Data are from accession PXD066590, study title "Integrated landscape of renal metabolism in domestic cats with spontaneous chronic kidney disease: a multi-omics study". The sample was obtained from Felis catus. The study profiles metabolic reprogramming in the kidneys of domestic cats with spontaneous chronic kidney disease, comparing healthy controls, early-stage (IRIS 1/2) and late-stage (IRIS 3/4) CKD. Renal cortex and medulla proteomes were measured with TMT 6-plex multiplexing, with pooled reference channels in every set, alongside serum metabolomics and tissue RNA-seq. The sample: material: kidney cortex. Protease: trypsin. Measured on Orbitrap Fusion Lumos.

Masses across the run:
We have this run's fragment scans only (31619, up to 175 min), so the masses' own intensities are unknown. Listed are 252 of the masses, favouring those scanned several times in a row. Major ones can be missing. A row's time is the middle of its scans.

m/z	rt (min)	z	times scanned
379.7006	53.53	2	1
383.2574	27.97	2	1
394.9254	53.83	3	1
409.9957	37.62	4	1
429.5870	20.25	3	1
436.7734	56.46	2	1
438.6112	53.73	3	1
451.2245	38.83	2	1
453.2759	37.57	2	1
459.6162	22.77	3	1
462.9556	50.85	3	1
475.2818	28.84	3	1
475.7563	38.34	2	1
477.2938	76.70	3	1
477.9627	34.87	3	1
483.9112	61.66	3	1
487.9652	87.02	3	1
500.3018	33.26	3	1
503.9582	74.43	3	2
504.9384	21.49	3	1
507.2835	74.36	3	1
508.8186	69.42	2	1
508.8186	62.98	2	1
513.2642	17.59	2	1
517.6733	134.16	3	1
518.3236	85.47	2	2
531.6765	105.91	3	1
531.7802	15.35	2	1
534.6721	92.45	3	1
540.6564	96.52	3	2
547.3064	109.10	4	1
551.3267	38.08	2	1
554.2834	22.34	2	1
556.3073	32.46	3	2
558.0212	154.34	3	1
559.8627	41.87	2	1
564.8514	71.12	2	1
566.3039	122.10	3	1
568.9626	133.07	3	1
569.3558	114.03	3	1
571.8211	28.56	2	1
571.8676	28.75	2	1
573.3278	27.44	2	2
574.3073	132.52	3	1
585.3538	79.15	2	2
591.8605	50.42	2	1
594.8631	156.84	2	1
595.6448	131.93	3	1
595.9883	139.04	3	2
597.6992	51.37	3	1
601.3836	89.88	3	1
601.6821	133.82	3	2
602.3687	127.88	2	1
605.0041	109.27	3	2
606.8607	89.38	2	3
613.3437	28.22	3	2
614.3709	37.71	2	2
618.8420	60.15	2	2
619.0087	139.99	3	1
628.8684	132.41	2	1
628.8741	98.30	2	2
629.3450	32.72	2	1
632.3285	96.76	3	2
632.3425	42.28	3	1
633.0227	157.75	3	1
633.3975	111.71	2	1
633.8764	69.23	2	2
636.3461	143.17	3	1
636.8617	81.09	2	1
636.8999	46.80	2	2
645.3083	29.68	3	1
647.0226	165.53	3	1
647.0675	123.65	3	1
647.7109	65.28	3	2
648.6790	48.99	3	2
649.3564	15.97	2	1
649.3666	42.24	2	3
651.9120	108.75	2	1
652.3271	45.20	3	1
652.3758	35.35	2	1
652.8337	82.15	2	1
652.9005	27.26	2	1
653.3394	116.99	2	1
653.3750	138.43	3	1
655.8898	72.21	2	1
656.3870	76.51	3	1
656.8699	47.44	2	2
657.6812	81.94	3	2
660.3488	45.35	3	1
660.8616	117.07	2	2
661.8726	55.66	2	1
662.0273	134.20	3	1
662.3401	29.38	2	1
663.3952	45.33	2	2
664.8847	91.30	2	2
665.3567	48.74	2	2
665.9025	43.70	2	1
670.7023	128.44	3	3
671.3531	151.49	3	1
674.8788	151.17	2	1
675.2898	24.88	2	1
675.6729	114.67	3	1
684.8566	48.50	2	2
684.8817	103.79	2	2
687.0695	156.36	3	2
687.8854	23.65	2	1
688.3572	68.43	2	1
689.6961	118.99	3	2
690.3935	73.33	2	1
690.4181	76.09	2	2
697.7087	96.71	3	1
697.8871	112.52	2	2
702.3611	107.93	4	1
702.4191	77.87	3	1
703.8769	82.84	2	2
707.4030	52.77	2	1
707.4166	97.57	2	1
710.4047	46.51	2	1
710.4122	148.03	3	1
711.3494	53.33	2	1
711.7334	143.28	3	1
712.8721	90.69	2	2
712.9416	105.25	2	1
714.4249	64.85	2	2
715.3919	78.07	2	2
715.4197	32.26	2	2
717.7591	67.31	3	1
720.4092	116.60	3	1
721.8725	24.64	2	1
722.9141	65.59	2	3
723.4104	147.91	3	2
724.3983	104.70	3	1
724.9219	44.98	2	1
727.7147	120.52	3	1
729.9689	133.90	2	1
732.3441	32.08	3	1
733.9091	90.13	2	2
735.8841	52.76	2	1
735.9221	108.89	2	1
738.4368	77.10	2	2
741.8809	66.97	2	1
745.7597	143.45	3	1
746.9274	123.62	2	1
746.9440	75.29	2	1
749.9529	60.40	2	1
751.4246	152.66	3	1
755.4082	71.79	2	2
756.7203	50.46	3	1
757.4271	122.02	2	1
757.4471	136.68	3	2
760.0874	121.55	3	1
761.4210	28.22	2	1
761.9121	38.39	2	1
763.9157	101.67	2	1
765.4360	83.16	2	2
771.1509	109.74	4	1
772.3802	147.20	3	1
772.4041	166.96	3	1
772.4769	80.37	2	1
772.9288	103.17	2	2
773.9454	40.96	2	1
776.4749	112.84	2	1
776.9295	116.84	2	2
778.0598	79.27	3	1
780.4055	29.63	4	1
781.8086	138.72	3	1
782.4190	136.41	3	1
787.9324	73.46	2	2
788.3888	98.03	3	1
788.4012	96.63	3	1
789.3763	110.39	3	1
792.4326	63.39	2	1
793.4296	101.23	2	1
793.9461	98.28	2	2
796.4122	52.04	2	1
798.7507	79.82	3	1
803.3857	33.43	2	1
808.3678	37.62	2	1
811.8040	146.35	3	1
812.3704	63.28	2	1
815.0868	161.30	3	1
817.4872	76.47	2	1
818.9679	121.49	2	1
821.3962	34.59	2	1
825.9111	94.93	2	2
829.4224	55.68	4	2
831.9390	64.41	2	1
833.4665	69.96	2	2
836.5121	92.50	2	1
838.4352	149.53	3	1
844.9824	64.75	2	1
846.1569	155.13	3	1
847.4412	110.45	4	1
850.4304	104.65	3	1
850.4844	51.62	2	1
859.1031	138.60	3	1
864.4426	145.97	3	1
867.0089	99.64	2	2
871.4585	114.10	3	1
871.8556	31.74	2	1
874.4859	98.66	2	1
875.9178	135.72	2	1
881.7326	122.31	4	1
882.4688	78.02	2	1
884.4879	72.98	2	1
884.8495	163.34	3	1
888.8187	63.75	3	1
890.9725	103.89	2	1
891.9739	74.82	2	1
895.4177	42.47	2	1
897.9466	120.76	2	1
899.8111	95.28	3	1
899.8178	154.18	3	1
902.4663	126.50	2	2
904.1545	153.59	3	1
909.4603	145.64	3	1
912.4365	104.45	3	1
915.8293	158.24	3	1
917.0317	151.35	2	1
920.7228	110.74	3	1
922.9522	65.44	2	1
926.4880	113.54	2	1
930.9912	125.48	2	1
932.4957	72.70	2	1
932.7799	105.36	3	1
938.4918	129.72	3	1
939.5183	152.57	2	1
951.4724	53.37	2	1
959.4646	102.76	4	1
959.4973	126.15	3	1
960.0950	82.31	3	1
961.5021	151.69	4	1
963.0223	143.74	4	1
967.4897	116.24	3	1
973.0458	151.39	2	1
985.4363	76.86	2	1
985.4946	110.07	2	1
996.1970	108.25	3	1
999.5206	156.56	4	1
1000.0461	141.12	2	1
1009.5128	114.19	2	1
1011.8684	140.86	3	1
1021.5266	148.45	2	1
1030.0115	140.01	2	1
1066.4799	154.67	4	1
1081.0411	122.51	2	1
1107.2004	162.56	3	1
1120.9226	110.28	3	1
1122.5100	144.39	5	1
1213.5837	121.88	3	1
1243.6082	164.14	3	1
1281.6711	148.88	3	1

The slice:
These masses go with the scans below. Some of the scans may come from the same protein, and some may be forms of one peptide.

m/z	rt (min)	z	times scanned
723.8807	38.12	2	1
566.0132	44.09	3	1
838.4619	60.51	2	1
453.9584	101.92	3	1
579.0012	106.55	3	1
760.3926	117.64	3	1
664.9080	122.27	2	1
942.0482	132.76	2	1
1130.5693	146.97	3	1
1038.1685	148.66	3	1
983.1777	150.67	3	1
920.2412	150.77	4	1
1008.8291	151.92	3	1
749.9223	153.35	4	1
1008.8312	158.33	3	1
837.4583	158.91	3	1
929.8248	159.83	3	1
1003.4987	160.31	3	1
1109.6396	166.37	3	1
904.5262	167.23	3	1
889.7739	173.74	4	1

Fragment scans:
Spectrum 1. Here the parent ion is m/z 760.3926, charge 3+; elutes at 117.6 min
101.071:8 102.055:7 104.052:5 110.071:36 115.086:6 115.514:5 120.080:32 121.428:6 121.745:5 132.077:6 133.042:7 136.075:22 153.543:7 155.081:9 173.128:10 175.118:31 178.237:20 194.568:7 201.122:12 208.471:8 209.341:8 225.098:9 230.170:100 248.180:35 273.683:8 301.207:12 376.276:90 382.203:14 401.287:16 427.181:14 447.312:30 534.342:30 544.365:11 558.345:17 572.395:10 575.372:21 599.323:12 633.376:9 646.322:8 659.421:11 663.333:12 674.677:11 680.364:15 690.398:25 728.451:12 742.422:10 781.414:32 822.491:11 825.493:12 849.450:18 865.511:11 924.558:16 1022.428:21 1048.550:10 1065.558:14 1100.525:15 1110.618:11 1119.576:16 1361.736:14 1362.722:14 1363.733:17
Candidates:
- [TMT6plex]-GM[Oxidation]FVTVGQLSC[Carbamidomethyl]YDQAK[TMT6plex] as its M+1 isotope 0.99
Annotation:
376.276,y1 +K[TMT6plex]
447.312,y2 +A
575.372,y3 +Q
690.398,y4 +D
1100.525,y7 +SC[Carbamidomethyl]Y
849.450,y13++
680.364,b4
781.414,b5 +T
1065.558,b8 +VGQ
558.345,y3-NH3
101.071,immonium Q
104.052,immonium M
120.080,immonium F
133.042,immonium C(cam)
136.075,immonium Y
230.170,cleaved tag

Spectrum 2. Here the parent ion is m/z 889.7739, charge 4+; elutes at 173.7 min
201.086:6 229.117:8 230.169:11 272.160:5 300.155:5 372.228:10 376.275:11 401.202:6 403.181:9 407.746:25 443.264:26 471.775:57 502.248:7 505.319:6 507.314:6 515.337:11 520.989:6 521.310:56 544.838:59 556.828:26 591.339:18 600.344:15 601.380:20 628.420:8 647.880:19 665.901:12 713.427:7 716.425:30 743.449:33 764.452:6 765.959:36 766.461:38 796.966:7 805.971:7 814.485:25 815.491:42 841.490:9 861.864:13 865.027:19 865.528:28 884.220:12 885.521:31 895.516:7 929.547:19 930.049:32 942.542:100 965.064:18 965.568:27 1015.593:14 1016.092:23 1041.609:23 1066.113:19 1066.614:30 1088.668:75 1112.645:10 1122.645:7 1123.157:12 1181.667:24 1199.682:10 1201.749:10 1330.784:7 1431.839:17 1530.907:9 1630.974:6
Candidates:
- [TMT6plex]-TALLDAAGVASLLTTAEVVVTEIPK[TMT6plex]EEK[TMT6plex] 0.99
Annotation:
376.275,y1 +K[TMT6plex]
505.319,y2 +E
1088.668,y5 +PK[TMT6plex]E
544.838,y5++
1201.749,y6 +I
601.380,y6++
1330.784,y7 +E
665.901,y7++
1431.839,y8 +T
716.425,y8++
1530.907,y9 +V
765.959,y9++
815.491,y10++ +V
865.027,y11++ +V
929.547,y12++ +E
965.064,y13++ +A
1015.593,y14++ +T
1066.113,y15++ +T
1122.645,y16++ +L
515.337,b3 +[TMT6plex]-TAL
628.420,b4 +L
743.449,b5 +D
814.485,b6 +A
885.521,b7 +A
942.542,b8 +G
1041.609,b9 +V
1112.645,b10 +A
1199.682,b11 +S
1181.667,b11-H2O
201.086,AE internal
229.117,LD internal
272.160,ASL internal
300.155,LDA internal
401.202,TAEV internal
403.181,TTAE internal
230.169,cleaved tag
766.461,y9++ 13C
865.528,y11++ 13C
930.049,y12++ 13C
965.568,y13++ 13C
1016.092,y14++ 13C
1066.614,y15++ 13C
1123.157,y16++ 13C

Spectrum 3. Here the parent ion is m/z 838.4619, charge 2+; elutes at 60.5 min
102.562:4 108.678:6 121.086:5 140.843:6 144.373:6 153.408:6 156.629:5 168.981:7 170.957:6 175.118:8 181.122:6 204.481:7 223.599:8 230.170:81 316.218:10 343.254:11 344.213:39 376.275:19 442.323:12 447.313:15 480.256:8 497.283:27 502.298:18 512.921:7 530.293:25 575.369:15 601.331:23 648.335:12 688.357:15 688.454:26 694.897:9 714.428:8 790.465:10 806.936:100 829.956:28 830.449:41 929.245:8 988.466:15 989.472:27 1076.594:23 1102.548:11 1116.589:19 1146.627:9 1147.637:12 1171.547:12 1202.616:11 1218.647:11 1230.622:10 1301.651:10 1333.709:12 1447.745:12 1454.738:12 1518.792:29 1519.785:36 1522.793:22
Candidates:
- [TMT6plex]-NWASGQDLQAK[TMT6plex] 0.99
Annotation:
376.275,y1 +K[TMT6plex]
447.313,y2 +A
575.369,y3 +Q
688.454,y4 +L
1146.627,y9
344.213,b1 +[TMT6plex]-N
530.293,b2 +W
601.331,b3 +A
688.357,b4 +S
988.466,b7 +GQD
316.218,a1
502.298,a2
829.956,parent-NH3++
230.170,cleaved tag
1147.637,y9 13C

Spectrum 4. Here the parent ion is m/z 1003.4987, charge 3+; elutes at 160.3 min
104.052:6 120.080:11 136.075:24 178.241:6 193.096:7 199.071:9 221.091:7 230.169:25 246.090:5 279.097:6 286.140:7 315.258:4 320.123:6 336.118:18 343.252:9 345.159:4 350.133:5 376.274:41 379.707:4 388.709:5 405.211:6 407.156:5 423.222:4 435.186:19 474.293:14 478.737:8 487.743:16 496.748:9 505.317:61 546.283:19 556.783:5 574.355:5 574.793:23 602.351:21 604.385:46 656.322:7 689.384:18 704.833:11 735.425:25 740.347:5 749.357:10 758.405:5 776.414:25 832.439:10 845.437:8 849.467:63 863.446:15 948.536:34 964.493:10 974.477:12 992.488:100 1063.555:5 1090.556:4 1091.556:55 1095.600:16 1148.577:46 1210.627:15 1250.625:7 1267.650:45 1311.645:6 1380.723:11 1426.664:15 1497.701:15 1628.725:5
Candidates:
- [TMT6plex]-IMQSSSEVGYDAMLGDFVNMVEK[TMT6plex] 0.99
Annotation:
376.274,y1 +K[TMT6plex]
505.317,y2 +E
604.385,y3 +V
735.425,y4 +M
849.467,y5 +N
948.536,y6 +V
1095.600,y7 +F
1210.627,y8 +D
1267.650,y9 +G
1380.723,y10 +L
343.252,b1 +[TMT6plex]-I
474.293,b2 +M
602.351,b3 +Q
689.384,b4 +S
776.414,b5 +S
863.446,b6 +S
992.488,b7 +E
1091.556,b8 +V
1148.577,b9 +G
1311.645,b10 +Y
1426.664,b11 +D
1497.701,b12 +A
832.439,y5-NH3
1250.625,y9-NH3
758.405,b5-H2O
845.437,b6-H2O
974.477,b7-H2O
315.258,a1
574.355,a3
964.493,a7
1063.555,a8
193.096,GY-CO internal
221.091,GY internal
246.090,NM internal
279.097,YD internal
286.140,EVG internal
320.123,GDF internal
336.118,GYD internal
345.159,VNM internal
350.133,YDA internal
407.156,GYDA internal
435.186,VGYD internal
104.052,immonium M
120.080,immonium F
136.075,immonium Y
230.169,cleaved tag

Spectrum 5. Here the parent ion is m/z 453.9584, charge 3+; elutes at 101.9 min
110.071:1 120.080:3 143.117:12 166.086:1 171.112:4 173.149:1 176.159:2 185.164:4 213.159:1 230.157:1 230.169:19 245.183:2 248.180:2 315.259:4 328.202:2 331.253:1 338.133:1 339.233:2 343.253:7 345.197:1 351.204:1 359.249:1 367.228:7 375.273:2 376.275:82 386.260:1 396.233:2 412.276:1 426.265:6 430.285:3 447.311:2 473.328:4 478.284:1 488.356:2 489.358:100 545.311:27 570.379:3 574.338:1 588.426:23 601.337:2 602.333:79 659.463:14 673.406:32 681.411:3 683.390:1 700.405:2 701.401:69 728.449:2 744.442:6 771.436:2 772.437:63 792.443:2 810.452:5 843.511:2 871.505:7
Candidates:
- [TMT6plex]-LSDGVAVLK[TMT6plex] 0.99
Annotation:
376.275,y1 +K[TMT6plex]
489.358,y2 +L
245.183,y2++
588.426,y3 +V
659.463,y4 +A
343.253,b1 +[TMT6plex]-L
430.285,b2 +S
545.311,b3 +D
602.333,b4 +G
701.401,b5 +V
772.437,b6 +A
871.505,b7 +V
359.249,y1-NH3
412.276,b2-H2O
683.390,b5-H2O
315.259,a1
574.338,a4
673.406,a5
744.442,a6
843.511,a7
143.117,VA-CO internal
171.112,VA internal
185.164,VL-CO internal
213.159,VL internal
230.169,cleaved tag

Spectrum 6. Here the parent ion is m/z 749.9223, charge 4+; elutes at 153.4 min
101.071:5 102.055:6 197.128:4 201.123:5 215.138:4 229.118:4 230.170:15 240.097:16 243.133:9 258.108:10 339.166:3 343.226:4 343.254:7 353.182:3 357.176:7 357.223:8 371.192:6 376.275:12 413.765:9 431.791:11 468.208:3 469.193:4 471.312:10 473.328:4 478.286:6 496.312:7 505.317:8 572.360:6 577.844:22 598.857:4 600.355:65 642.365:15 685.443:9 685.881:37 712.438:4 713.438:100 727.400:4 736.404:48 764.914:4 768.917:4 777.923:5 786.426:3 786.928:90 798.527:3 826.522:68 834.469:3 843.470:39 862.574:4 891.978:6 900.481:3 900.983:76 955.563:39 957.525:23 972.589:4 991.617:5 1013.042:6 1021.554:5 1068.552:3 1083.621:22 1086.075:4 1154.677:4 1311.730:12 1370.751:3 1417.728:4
Candidates:
- [TMT6plex]-IQEIIEQLDITTSEYEK[TMT6plex]EK[TMT6plex] 0.99
Annotation:
376.275,y1 +K[TMT6plex]
505.317,y2 +E
862.574,y3 +K[TMT6plex]
431.791,y3++
991.617,y4 +E
496.312,y4++
1154.677,y5 +Y
577.844,y5++
642.365,y6++ +E
1370.751,y7 +S
685.881,y7++
736.404,y8++ +T
786.928,y9++ +T
843.470,y10++ +I
900.983,y11++ +D
957.525,y12++ +L
1021.554,y13++ +Q
1086.075,y14++ +E
343.254,b1 +[TMT6plex]-I
471.312,b2 +Q
600.355,b3 +E
713.438,b4 +I
826.522,b5 +I
955.563,b6 +E
1083.621,b7 +Q
1311.730,b9 +LD
727.400,y8-H2O++
777.923,y9-H2O++
834.469,y10-H2O++
891.978,y11-H2O++
1013.042,y13-NH3++
572.360,a3
685.443,a4
798.527,a5
197.128,IT-H2O internal
201.123,LD-CO internal
215.138,IT internal
229.118,LD internal
240.097,QE-H2O internal
243.133,EI internal
258.108,QE internal
353.182,QEI-H2O internal
357.176,QLD internal
371.192,QEI internal
101.071,immonium Q
102.055,immonium E
230.170,cleaved tag

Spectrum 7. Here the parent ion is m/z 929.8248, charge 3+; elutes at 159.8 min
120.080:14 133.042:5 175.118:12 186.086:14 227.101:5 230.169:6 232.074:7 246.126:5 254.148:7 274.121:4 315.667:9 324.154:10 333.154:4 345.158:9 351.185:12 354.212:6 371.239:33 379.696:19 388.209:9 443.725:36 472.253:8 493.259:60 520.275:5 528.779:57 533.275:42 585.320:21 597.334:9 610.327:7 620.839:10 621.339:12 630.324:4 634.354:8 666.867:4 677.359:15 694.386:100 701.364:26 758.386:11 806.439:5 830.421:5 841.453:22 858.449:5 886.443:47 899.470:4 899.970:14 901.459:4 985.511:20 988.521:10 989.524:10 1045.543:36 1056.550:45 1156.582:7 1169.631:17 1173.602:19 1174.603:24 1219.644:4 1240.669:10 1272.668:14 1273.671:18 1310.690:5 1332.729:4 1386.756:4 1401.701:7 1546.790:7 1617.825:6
Candidates: none found
Seems to contain ions of: [TMT6plex]-TSDPAGQVAIAC[Carbamidomethyl]LVQGFFPPEPVR [z=3] - y1 175.118, y3 371.239, b3 533.275, y5 597.334, y6 694.386, b5 701.364, b6 758.386, y7 841.453, b7 886.443, b8 985.511, y8 988.521, y9 1045.543, b9 1056.550, b10 1169.631, y10 1173.602, b11 1240.669, y11 1272.668

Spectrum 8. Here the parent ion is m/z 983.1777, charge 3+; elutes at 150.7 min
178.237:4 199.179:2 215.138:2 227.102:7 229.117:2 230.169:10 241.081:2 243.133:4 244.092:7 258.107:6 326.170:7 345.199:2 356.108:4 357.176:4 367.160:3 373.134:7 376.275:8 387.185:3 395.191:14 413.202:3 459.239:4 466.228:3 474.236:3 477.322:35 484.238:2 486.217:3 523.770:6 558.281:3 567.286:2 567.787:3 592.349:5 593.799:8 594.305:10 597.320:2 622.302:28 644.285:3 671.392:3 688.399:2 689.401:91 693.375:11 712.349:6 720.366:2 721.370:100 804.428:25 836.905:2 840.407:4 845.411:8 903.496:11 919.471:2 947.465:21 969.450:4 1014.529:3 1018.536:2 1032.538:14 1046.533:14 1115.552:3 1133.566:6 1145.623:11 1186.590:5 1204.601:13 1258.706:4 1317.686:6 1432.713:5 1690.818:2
Candidates:
- [TMT6plex]-DNYVPEVSALDQEIIEVDPDTK[TMT6plex] 0.99
Annotation:
376.275,y1 +K[TMT6plex]
477.322,y2 +T
592.349,y3 +D
689.401,y4 +P
804.428,y5 +D
903.496,y6 +V
1032.538,y7 +E
1145.623,y8 +I
1258.706,y9 +I
345.199,b1 +[TMT6plex]-D
459.239,b2 +N
622.302,b3 +Y
721.370,b4 +V
947.465,b6 +PE
1046.533,b7 +V
1133.566,b8 +S
1204.601,b9 +A
1317.686,b10 +L
1432.713,b11 +D
671.392,y4-H2O
1014.529,y7-H2O
1115.552,b8-H2O
1186.590,b9-H2O
594.305,a3
693.375,a4
919.471,a6
1018.536,a7
215.138,EI-CO internal
227.102,PE internal
229.117,EV internal
243.133,EI internal
244.092,DQ internal
258.107,QE internal
326.170,VPE internal
357.176,LDQ internal
373.134,DQE internal
387.185,EVSA internal
413.202,PEVS internal
474.236,NYVP internal
484.238,PEVSA internal
486.217,LDQE internal
597.320,PEVSAL internal
230.169,cleaved tag

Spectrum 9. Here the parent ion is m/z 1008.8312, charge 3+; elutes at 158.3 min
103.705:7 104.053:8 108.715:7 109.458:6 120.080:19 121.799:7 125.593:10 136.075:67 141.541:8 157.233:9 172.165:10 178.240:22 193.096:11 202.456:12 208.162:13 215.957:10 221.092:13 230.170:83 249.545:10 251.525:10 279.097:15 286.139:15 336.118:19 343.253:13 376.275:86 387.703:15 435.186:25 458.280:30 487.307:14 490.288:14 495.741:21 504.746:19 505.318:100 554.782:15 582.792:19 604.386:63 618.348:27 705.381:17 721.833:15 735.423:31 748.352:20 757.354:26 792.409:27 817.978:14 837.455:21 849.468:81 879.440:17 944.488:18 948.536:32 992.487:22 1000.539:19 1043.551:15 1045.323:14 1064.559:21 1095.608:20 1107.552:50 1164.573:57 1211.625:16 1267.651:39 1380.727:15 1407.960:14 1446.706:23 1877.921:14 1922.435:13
Compared with scan 4, this peptide measures about 16.00 Da heavier. Recurring here: that scan's y2, y3, y4, y5, y6, y7, y9 and y10. Moved by the same mass: scan 4's b2 to 490.288, b3 to 618.348, b4 to 705.381, b5 to 792.409, b6 to 879.440.
Candidates:
- [TMT6plex]-IM[Oxidation]QSSSEVGYDAMLGDFVNMVEK[TMT6plex] 0.99
Annotation:
376.275,y1 +K[TMT6plex]
505.318,y2 +E
604.386,y3 +V
735.423,y4 +M
849.468,y5 +N
948.536,y6 +V
1095.608,y7 +F
1267.651,y9 +GD
1380.727,y10 +L
343.253,b1 +[TMT6plex]-I
490.288,b2 +M[Oxidation]
618.348,b3 +Q
705.381,b4 +S
792.409,b5 +S
879.440,b6 +S
1107.552,b8 +EV
1164.573,b9 +G
487.307,y2-H2O
944.488,b7-CH4SO
1043.551,b8-CH4SO
193.096,GY-CO internal
221.092,GY internal
279.097,YD internal
286.139,EVG internal
336.118,GYD internal
435.186,VGYD internal
104.053,immonium M
120.080,immonium F
136.075,immonium Y
230.170,cleaved tag

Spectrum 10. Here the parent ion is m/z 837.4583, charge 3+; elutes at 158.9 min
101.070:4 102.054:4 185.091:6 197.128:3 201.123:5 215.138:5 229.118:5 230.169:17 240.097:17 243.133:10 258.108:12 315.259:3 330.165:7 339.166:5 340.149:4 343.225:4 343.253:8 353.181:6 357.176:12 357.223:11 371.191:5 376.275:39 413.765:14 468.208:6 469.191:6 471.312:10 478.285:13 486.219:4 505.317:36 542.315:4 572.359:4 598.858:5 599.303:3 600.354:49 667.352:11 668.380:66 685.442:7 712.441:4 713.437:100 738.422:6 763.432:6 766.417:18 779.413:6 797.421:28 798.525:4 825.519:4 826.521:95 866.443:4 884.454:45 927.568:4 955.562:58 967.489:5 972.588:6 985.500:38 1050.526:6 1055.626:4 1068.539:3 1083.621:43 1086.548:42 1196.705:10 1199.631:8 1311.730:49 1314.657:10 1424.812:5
Compared with scan 6, this peptide measures about 486.31 Da lighter. Shared peaks include that scan's b3, b4, b5, b6, b7, b9, y1 and y2. Shifted by that mass: scan 6's y5 to 668.380 (y3 here), y7 to 884.454 (y5 here).
Candidates:
- [TMT6plex]-IQEIIEQLDITTSEYEK[TMT6plex] 0.99
Annotation:
376.275,y1 +K[TMT6plex]
505.317,y2 +E
668.380,y3 +Y
797.421,y4 +E
884.454,y5 +S
985.500,y6 +T
1086.548,y7 +T
1199.631,y8 +I
1314.657,y9 +D
343.253,b1 +[TMT6plex]-I
471.312,b2 +Q
600.354,b3 +E
713.437,b4 +I
826.521,b5 +I
955.562,b6 +E
1083.621,b7 +Q
1196.705,b8 +L
1311.730,b9 +D
1424.812,b10 +I
779.413,y4-H2O
866.443,y5-H2O
967.489,y6-H2O
1068.539,y7-H2O
315.259,a1
572.359,a3
685.442,a4
798.525,a5
927.568,a6
1055.626,a7
197.128,IT-H2O internal
201.123,LD-CO internal
215.138,IT internal
229.118,LD internal
240.097,QE-H2O internal
243.133,EI internal
258.108,QE internal
330.165,DIT internal
353.181,QEI-H2O internal
357.176,QLD internal
371.191,QEI internal
486.219,EQLD internal
101.070,immonium Q
102.054,immonium E
230.169,cleaved tag

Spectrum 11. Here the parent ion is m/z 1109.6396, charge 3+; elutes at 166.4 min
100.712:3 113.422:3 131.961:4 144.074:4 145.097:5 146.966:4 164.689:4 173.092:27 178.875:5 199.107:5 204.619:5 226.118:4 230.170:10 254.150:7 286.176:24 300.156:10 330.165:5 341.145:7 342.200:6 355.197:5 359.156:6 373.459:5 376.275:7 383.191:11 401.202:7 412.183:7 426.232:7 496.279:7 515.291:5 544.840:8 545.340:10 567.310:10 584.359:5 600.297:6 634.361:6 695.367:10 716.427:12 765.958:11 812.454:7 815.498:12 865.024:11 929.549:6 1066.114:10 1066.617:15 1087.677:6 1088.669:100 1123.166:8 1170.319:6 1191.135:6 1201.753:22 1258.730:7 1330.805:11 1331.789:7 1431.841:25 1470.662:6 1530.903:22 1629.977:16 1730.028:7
Compared with scan 2, the neutral mass is about 229.17 Da lighter. The peaks in common include scan 2's y8, y8++, y9, y9++, y10++, y11++, y12++ and y15++. Shifted by that mass: that scan's b3 to 286.176, b9 to 812.454.
Candidates:
- TALLDAAGVASLLTTAEVVVTEIPK[TMT6plex]EEK[TMT6plex] 0.98
Annotation:
376.275,y1 +K[TMT6plex]
634.361,y3 +EE
1088.669,y5 +PK[TMT6plex]
544.840,y5++
1201.753,y6 +I
1330.805,y7 +E
1431.841,y8 +T
716.427,y8++
1530.903,y9 +V
765.958,y9++
1629.977,y10 +V
815.498,y10++
865.024,y11++ +V
929.549,y12++ +E
1066.114,y15++ +TTA
173.092,b2 +TA
286.176,b3 +L
812.454,b9
496.279,b5-H2O
567.310,b6-H2O
695.367,b8-H2O
145.097,a2
300.156,LDA internal
330.165,VTE internal
342.200,LLD internal
401.202,TAEV internal
584.359,PK[TMT6plex]E internal
230.170,cleaved tag
545.340,y5++ 13C
1066.617,y15++ 13C

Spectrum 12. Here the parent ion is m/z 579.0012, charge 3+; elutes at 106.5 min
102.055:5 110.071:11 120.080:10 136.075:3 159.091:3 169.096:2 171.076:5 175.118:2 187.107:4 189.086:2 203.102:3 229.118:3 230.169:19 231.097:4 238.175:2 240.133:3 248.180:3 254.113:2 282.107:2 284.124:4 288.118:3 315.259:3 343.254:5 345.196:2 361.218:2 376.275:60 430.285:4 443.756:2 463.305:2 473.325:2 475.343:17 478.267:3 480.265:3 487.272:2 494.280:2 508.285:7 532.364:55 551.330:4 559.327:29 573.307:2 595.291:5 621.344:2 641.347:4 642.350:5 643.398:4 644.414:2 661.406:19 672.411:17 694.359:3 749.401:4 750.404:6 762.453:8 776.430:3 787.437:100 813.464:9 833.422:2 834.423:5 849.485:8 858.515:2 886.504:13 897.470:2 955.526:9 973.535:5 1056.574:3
Candidates:
- [TMT6plex]-LSEIDVSTEGVK[TMT6plex] 0.99
Annotation:
376.275,y1 +K[TMT6plex]
475.343,y2 +V
238.175,y2++
532.364,y3 +G
661.406,y4 +E
762.453,y5 +T
849.485,y6 +S
343.254,b1 +[TMT6plex]-L
430.285,b2 +S
559.327,b3 +E
672.411,b4 +I
787.437,b5 +D
886.504,b6 +V
973.535,b7 +S
643.398,y4-H2O
955.526,b7-H2O
1056.574,b8-H2O
315.259,a1
644.414,a4
858.515,a6
169.096,VS-H2O internal
171.076,ST-H2O internal
187.107,VS internal
189.086,ST internal
203.102,TE-CO internal
229.118,ID internal
231.097,TE internal
288.118,TEG internal
102.055,immonium E
230.169,cleaved tag

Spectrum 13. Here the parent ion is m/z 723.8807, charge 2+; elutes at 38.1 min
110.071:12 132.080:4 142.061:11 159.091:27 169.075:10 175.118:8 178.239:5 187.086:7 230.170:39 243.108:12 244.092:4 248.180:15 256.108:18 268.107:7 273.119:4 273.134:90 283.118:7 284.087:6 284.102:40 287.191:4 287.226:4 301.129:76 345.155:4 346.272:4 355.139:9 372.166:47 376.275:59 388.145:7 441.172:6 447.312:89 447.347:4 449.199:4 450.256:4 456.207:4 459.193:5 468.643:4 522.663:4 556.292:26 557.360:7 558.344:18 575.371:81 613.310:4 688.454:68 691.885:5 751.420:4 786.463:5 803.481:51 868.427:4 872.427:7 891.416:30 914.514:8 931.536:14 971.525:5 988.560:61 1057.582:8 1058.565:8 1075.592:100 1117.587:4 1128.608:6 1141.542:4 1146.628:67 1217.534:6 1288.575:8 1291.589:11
Compared with scan 3, this peptide measures about 229.16 Da lighter. The peaks in common include scan 3's y1, y2, y3, y4 and y9. Shifted by that mass: that scan's b2 to 301.129, b3 to 372.166, b4 to 459.193.
Candidates:
- NWASGQDLQAK[TMT6plex] 0.99
Annotation:
376.275,y1 +K[TMT6plex]
447.312,y2 +A
575.371,y3 +Q
688.454,y4 +L
803.481,y5 +D
931.536,y6 +Q
988.560,y7 +G
1075.592,y8 +S
1146.628,y9 +A
301.129,b2 +NW
372.166,b3 +A
459.193,b4 +S
557.360,y3-H2O
558.344,y3-NH3
914.514,y6-NH3
971.525,y7-NH3
1057.582,y8-H2O
1058.565,y8-NH3
1128.608,y9-H2O
283.118,b2-H2O
284.102,b2-NH3
355.139,b3-NH3
273.134,a2
244.092,QD internal
273.119,SGQ internal
345.155,WAS internal
388.145,SGQD internal
159.091,immonium W
230.170,cleaved tag

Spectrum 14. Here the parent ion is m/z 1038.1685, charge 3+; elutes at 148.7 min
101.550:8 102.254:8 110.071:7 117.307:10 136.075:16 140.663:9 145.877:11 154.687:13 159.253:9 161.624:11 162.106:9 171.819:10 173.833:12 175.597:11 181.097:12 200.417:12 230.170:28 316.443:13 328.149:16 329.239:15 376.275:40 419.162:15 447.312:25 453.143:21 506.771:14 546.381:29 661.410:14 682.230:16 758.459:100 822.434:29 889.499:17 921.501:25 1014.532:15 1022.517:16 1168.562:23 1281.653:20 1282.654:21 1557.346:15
Candidates:
- [TMT6plex]-VLYC[Carbamidomethyl]GVC[Carbamidomethyl]SLPTEYC[Carbamidomethyl]EYMPDVAK[TMT6plex] 0.99
Annotation:
376.275,y1 +K[TMT6plex]
447.312,y2 +A
546.381,y3 +V
661.410,y4 +D
758.459,y5 +P
889.499,y6 +M
329.239,b1 +[TMT6plex]-V
822.434,b5
921.501,b6 +V
1168.562,b8 +C[Carbamidomethyl]S
1281.653,b9 +L
328.149,PTE internal
453.143,EYC[Carbamidomethyl] internal
136.075,immonium Y
230.170,cleaved tag
1282.654,b9 13C

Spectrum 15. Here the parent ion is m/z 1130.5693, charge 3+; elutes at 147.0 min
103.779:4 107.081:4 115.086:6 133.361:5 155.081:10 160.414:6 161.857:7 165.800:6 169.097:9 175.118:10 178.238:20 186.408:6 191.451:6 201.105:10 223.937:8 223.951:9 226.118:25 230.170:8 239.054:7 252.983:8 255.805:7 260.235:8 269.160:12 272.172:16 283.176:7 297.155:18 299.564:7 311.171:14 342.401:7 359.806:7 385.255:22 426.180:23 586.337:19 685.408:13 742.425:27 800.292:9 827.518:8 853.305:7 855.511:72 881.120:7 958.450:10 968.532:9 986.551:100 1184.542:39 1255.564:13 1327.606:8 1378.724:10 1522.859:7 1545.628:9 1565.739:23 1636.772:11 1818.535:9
Candidates:
- [TMT6plex]-IQDVGLMPMGGTVPGAAPAAAAPEEAEEDIPR 0.90
Annotation:
175.118,y1 +R
272.172,y2 +P
385.255,y3 +I
958.450,y8
1184.542,y10 +PE
1255.564,y11 +A
1565.739,y15
1636.772,y16 +A
586.337,b3 +[TMT6plex]-IQD
685.408,b4 +V
742.425,b5 +G
855.511,b6 +L
986.551,b7 +M
968.532,b7-H2O
827.518,a6
155.081,PG internal
169.097,AP internal
226.118,PGA internal
297.155,PGAA internal
311.171,AAPA internal
230.170,cleaved tag

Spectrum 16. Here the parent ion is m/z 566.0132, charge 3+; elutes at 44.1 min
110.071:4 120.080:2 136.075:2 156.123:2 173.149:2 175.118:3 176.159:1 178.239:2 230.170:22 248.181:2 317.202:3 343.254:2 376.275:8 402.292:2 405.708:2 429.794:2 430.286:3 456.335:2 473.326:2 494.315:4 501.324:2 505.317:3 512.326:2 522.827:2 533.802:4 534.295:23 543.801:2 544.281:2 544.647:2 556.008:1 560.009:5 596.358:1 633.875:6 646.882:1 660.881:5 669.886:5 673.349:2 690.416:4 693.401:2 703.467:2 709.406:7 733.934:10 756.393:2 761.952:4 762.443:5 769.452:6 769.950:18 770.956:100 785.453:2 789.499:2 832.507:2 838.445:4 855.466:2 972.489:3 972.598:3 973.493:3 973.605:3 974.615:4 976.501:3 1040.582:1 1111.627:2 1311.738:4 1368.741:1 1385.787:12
Candidates:
- [TMT6plex]-SIAK[TMT6plex]EGFEK[TMT6plex] 0.99
Annotation:
376.275,y1 +K[TMT6plex]
505.317,y2 +E
709.406,y4 +GF
838.445,y5 +E
633.875,y7++ +AK[TMT6plex]
690.416,y8++ +I
317.202,b1 +[TMT6plex]-S
430.286,b2 +I
501.324,b3 +A
429.794,b4++ +K[TMT6plex]
494.315,b5++ +E
522.827,b6++ +G
596.358,b7++ +F
660.881,b8++ +E
402.292,a2
473.326,a3
560.009,parent-H2O+++
120.080,immonium F
230.170,cleaved tag

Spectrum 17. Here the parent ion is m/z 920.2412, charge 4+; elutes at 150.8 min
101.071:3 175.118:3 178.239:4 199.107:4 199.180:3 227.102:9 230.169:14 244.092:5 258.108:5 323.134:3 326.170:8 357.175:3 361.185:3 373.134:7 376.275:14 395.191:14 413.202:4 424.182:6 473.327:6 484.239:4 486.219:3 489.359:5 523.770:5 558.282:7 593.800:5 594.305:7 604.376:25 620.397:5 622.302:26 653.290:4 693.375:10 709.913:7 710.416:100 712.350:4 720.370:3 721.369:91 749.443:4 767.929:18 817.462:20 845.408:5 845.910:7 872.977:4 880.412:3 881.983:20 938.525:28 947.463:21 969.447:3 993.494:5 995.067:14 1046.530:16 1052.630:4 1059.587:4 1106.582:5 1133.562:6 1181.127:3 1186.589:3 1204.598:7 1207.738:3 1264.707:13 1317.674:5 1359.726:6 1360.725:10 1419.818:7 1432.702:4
Against scan 8, the neutral mass is about 730.42 Da heavier. The peaks in common include that scan's b4, b6, b7, b8, b9, b10, b11 and y1. Shifted by that mass: scan 8's y2 to 1207.738 (y6 here), y4 to 1419.818 (y8 here).
Candidates:
- [TMT6plex]-DNYVPEVSALDQEIIEVDPDTK[TMT6plex]EMLK[TMT6plex] 0.99
Annotation:
376.275,y1 +K[TMT6plex]
489.359,y2 +L
620.397,y3 +M
749.443,y4 +E
1207.738,y6 +TK[TMT6plex]
604.376,y6++
1419.818,y8 +PD
710.416,y8++
767.929,y9++ +D
817.462,y10++ +V
881.983,y11++ +E
938.525,y12++ +I
995.067,y13++ +I
1059.587,y14++ +E
1181.127,y16++ +DQ
622.302,b3 +[TMT6plex]-DNY
721.369,b4 +V
947.463,b6 +PE
1046.530,b7 +V
1133.562,b8 +S
1204.598,b9 +A
1317.674,b10 +L
1432.702,b11 +D
872.977,y11-H2O++
1186.589,b9-H2O
594.305,a3
693.375,a4
199.107,PE-CO internal
227.102,PE internal
244.092,DQ internal
258.108,QE internal
326.170,VPE internal
357.175,LDQ internal
373.134,DQE internal
413.202,PEVS internal
484.239,PEVSA internal
486.219,LDQE internal
101.071,immonium Q
230.169,cleaved tag

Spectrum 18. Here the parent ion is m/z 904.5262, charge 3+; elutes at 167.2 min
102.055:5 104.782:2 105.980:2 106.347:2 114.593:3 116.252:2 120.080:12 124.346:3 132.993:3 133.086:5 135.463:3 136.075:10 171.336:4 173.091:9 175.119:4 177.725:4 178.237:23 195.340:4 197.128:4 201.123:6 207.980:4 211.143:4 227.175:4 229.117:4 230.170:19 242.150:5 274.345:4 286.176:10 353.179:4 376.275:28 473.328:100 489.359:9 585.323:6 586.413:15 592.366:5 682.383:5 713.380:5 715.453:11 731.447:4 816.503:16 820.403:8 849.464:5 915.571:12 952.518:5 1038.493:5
Compared with scan 11, the neutral mass is about 615.34 Da lighter. Recurring here: that scan's b2, b3 and y1. Shifted by that mass: scan 11's y5 to 473.328 (y2 here), y6 to 586.413 (y3 here), y7 to 715.453 (y4 here), y8 to 816.503 (y5 here), y9 to 915.571 (y6 here).
Candidates:
- TALLDAAGVASLLTTAEVVVTEIPK[TMT6plex] 0.90
Annotation:
376.275,y1 +K[TMT6plex]
473.328,y2 +P
586.413,y3 +I
715.453,y4 +E
816.503,y5 +T
915.571,y6 +V
173.091,b2 +TA
286.176,b3 +L
585.323,b6 +LDA
713.380,b8 +AG
201.123,SL internal
211.143,IP internal
227.175,LL internal
229.117,LD internal
102.055,immonium E
230.170,cleaved tag

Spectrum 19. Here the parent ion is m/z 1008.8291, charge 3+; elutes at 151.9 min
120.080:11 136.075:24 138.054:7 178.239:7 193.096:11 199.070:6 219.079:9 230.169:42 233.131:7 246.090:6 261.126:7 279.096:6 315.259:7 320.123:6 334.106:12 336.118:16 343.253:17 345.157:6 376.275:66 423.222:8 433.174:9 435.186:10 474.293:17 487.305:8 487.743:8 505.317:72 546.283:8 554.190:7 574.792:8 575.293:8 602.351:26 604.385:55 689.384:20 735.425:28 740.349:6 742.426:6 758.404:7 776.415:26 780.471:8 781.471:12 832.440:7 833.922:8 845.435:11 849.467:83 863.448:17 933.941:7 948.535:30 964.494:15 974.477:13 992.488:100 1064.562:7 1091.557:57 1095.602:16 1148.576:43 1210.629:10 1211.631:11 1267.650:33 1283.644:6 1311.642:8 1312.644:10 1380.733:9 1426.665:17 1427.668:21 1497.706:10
The same precursor as scan 9, but 6 min earlier. A modification may sit on another residue here, which would move the fragments between the two sites. Recurring here: scan 9's y2, y3, y4, y5, y6, y7, y9 and y10.
Candidates:
- [TMT6plex]-IMQSSSEVGYDAM[Oxidation]LGDFVNMVEK[TMT6plex] 0.99
Annotation:
376.275,y1 +K[TMT6plex]
505.317,y2 +E
604.385,y3 +V
735.425,y4 +M
849.467,y5 +N
948.535,y6 +V
1095.602,y7 +F
1210.629,y8 +D
1267.650,y9 +G
1380.733,y10 +L
343.253,b1 +[TMT6plex]-I
474.293,b2 +M
602.351,b3 +Q
689.384,b4 +S
776.415,b5 +S
863.448,b6 +S
992.488,b7 +E
1091.557,b8 +V
1148.576,b9 +G
1311.642,b10 +Y
1426.665,b11 +D
1497.706,b12 +A
487.305,y2-H2O
832.440,y5-NH3
758.404,b5-H2O
845.435,b6-H2O
974.477,b7-H2O
315.259,a1
964.494,a7
1283.644,a10
219.079,AM[Oxidation] internal
233.131,M[Oxidation]L-CO internal
246.090,NM internal
261.126,M[Oxidation]L internal
279.096,YD internal
320.123,GDF internal
334.106,DAM[Oxidation] internal
336.118,GYD internal
345.157,VNM internal
433.174,M[Oxidation]LGD internal
435.186,VGYD internal
120.080,immonium F
136.075,immonium Y
230.169,cleaved tag
1211.631,y8 13C
1312.644,b10 13C
1427.668,b11 13C

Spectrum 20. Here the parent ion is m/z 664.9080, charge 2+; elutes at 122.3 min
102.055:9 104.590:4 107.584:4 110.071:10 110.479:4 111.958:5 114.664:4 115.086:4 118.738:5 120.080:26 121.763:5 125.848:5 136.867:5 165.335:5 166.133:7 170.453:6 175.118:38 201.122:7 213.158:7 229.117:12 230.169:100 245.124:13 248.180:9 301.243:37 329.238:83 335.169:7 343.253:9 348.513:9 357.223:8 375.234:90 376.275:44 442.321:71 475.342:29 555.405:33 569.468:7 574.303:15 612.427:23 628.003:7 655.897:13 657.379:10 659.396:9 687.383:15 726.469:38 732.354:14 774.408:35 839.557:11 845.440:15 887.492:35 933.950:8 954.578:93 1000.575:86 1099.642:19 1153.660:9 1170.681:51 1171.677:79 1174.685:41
Candidates:
- [TMT6plex]-VLIGNIDLSR 0.99
Annotation:
175.118,y1 +R
375.234,y3 +LS
774.408,y7
887.492,y8 +I
1000.575,y9 +L
329.238,b1 +[TMT6plex]-V
442.321,b2 +L
555.405,b3 +I
612.427,b4 +G
726.469,b5 +N
839.557,b6 +I
954.578,b7 +D
245.124,y2-NH3
357.223,y3-H2O
301.243,a1
655.897,parent-H2O++
201.122,LS internal
229.117,ID internal
230.169,cleaved tag

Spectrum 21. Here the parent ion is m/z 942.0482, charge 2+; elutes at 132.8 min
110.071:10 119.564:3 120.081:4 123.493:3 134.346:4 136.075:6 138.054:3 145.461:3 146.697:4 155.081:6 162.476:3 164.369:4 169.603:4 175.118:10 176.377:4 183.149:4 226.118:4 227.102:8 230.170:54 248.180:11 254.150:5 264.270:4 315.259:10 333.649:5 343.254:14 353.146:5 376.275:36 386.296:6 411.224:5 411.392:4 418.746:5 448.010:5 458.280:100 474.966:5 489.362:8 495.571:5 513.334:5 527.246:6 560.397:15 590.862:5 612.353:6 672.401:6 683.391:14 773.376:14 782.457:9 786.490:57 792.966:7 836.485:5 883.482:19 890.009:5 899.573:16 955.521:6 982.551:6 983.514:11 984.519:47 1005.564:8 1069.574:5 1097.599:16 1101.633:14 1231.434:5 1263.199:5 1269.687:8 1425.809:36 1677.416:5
Candidates:
- [TMT6plex]-LDPGAVSDIPEAIK[TMT6plex] 0.99
Annotation:
376.275,y1 +K[TMT6plex]
489.362,y2 +I
560.397,y3 +A
786.490,y5 +PE
899.573,y6 +I
1101.633,y8 +SD
1425.809,y12
343.254,b1 +[TMT6plex]-L
458.280,b2 +D
612.353,b4 +PG
683.391,b5 +A
782.457,b6 +V
984.519,b8 +SD
1097.599,b9 +I
315.259,a1
155.081,PG internal
226.118,PGA internal
227.102,PE internal
411.224,IPEA internal
527.246,PGAVSD internal
230.170,cleaved tag

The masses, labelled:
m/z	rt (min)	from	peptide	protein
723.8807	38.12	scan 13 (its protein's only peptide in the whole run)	NWASGQDLQAK[TMT6plex]	NADH dehydrogenase [ubiquinone] 1 alpha subcomplex subunit 7 (A0ABI8ASK4) (rests on one peptide)
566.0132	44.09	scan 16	[TMT6plex]-SIAK[TMT6plex]EGFEK[TMT6plex]	60 kDa heat shock protein, mitochondrial (A0ABI7YC12)
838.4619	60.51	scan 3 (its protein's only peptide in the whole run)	[TMT6plex]-NWASGQDLQAK[TMT6plex]	NADH dehydrogenase [ubiquinone] 1 alpha subcomplex subunit 7 (A0ABI8ASK4) (rests on one peptide)
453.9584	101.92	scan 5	[TMT6plex]-LSDGVAVLK[TMT6plex]	60 kDa heat shock protein, mitochondrial (A0ABI7YC12)
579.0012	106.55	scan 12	[TMT6plex]-LSEIDVSTEGVK[TMT6plex]	EFHD2
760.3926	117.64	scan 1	[TMT6plex]-GM[Oxidation]FVTVGQLSC[Carbamidomethyl]YDQAK[TMT6plex] as its M+1 isotope	MRPL12
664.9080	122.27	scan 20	[TMT6plex]-VLIGNIDLSR	XPNPEP2
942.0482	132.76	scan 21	[TMT6plex]-LDPGAVSDIPEAIK[TMT6plex]	PI4KA
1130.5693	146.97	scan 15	[TMT6plex]-IQDVGLMPMGGTVPGAAPAAAAPEEAEEDIPR	MRPL12
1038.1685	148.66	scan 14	[TMT6plex]-VLYC[Carbamidomethyl]GVC[Carbamidomethyl]SLPTEYC[Carbamidomethyl]EYMPDVAK[TMT6plex]	CZIB
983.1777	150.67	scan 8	[TMT6plex]-DNYVPEVSALDQEIIEVDPDTK[TMT6plex]	RPS17
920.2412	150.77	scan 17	[TMT6plex]-DNYVPEVSALDQEIIEVDPDTK[TMT6plex]EMLK[TMT6plex]	RPS17
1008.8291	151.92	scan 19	[TMT6plex]-IMQSSSEVGYDAM[Oxidation]LGDFVNMVEK[TMT6plex]	60 kDa heat shock protein, mitochondrial (A0ABI7YC12)
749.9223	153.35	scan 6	[TMT6plex]-IQEIIEQLDITTSEYEK[TMT6plex]EK[TMT6plex]	60 kDa heat shock protein, mitochondrial (A0ABI7YC12)
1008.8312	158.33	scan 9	[TMT6plex]-IM[Oxidation]QSSSEVGYDAMLGDFVNMVEK[TMT6plex]	60 kDa heat shock protein, mitochondrial (A0ABI7YC12)
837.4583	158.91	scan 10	[TMT6plex]-IQEIIEQLDITTSEYEK[TMT6plex]	60 kDa heat shock protein, mitochondrial (A0ABI7YC12)
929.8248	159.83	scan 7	unknown	-
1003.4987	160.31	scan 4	[TMT6plex]-IMQSSSEVGYDAMLGDFVNMVEK[TMT6plex]	60 kDa heat shock protein, mitochondrial (A0ABI7YC12)
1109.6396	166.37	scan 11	TALLDAAGVASLLTTAEVVVTEIPK[TMT6plex]EEK[TMT6plex]	60 kDa heat shock protein, mitochondrial (A0ABI7YC12)
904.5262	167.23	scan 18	TALLDAAGVASLLTTAEVVVTEIPK[TMT6plex]	60 kDa heat shock protein, mitochondrial (A0ABI7YC12)
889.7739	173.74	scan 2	[TMT6plex]-TALLDAAGVASLLTTAEVVVTEIPK[TMT6plex]EEK[TMT6plex]	60 kDa heat shock protein, mitochondrial (A0ABI7YC12)

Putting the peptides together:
- Scans 1 and 15: 2 peptides of Large ribosomal subunit protein bL12 oligomerization domain-containing protein (MRPL12, A0ABI7ZN58). These scans cover residues 92-123 and 300-315 of its 416 residues.
- Scans 2, 4, 5, 6, 9, 10, 11, 16, 18 and 19: 7 peptides of 60 kDa heat shock protein, mitochondrial (A0ABI7YC12). These scans cover residues 122-130, 361-379, 387-395, 484-506 and 517-544 of its 563 residues.
- Scans 8 and 17: 2 peptides of Small ribosomal subunit protein eS17 (RPS17, P63275). These scans cover residues 82-107 of its 135 residues.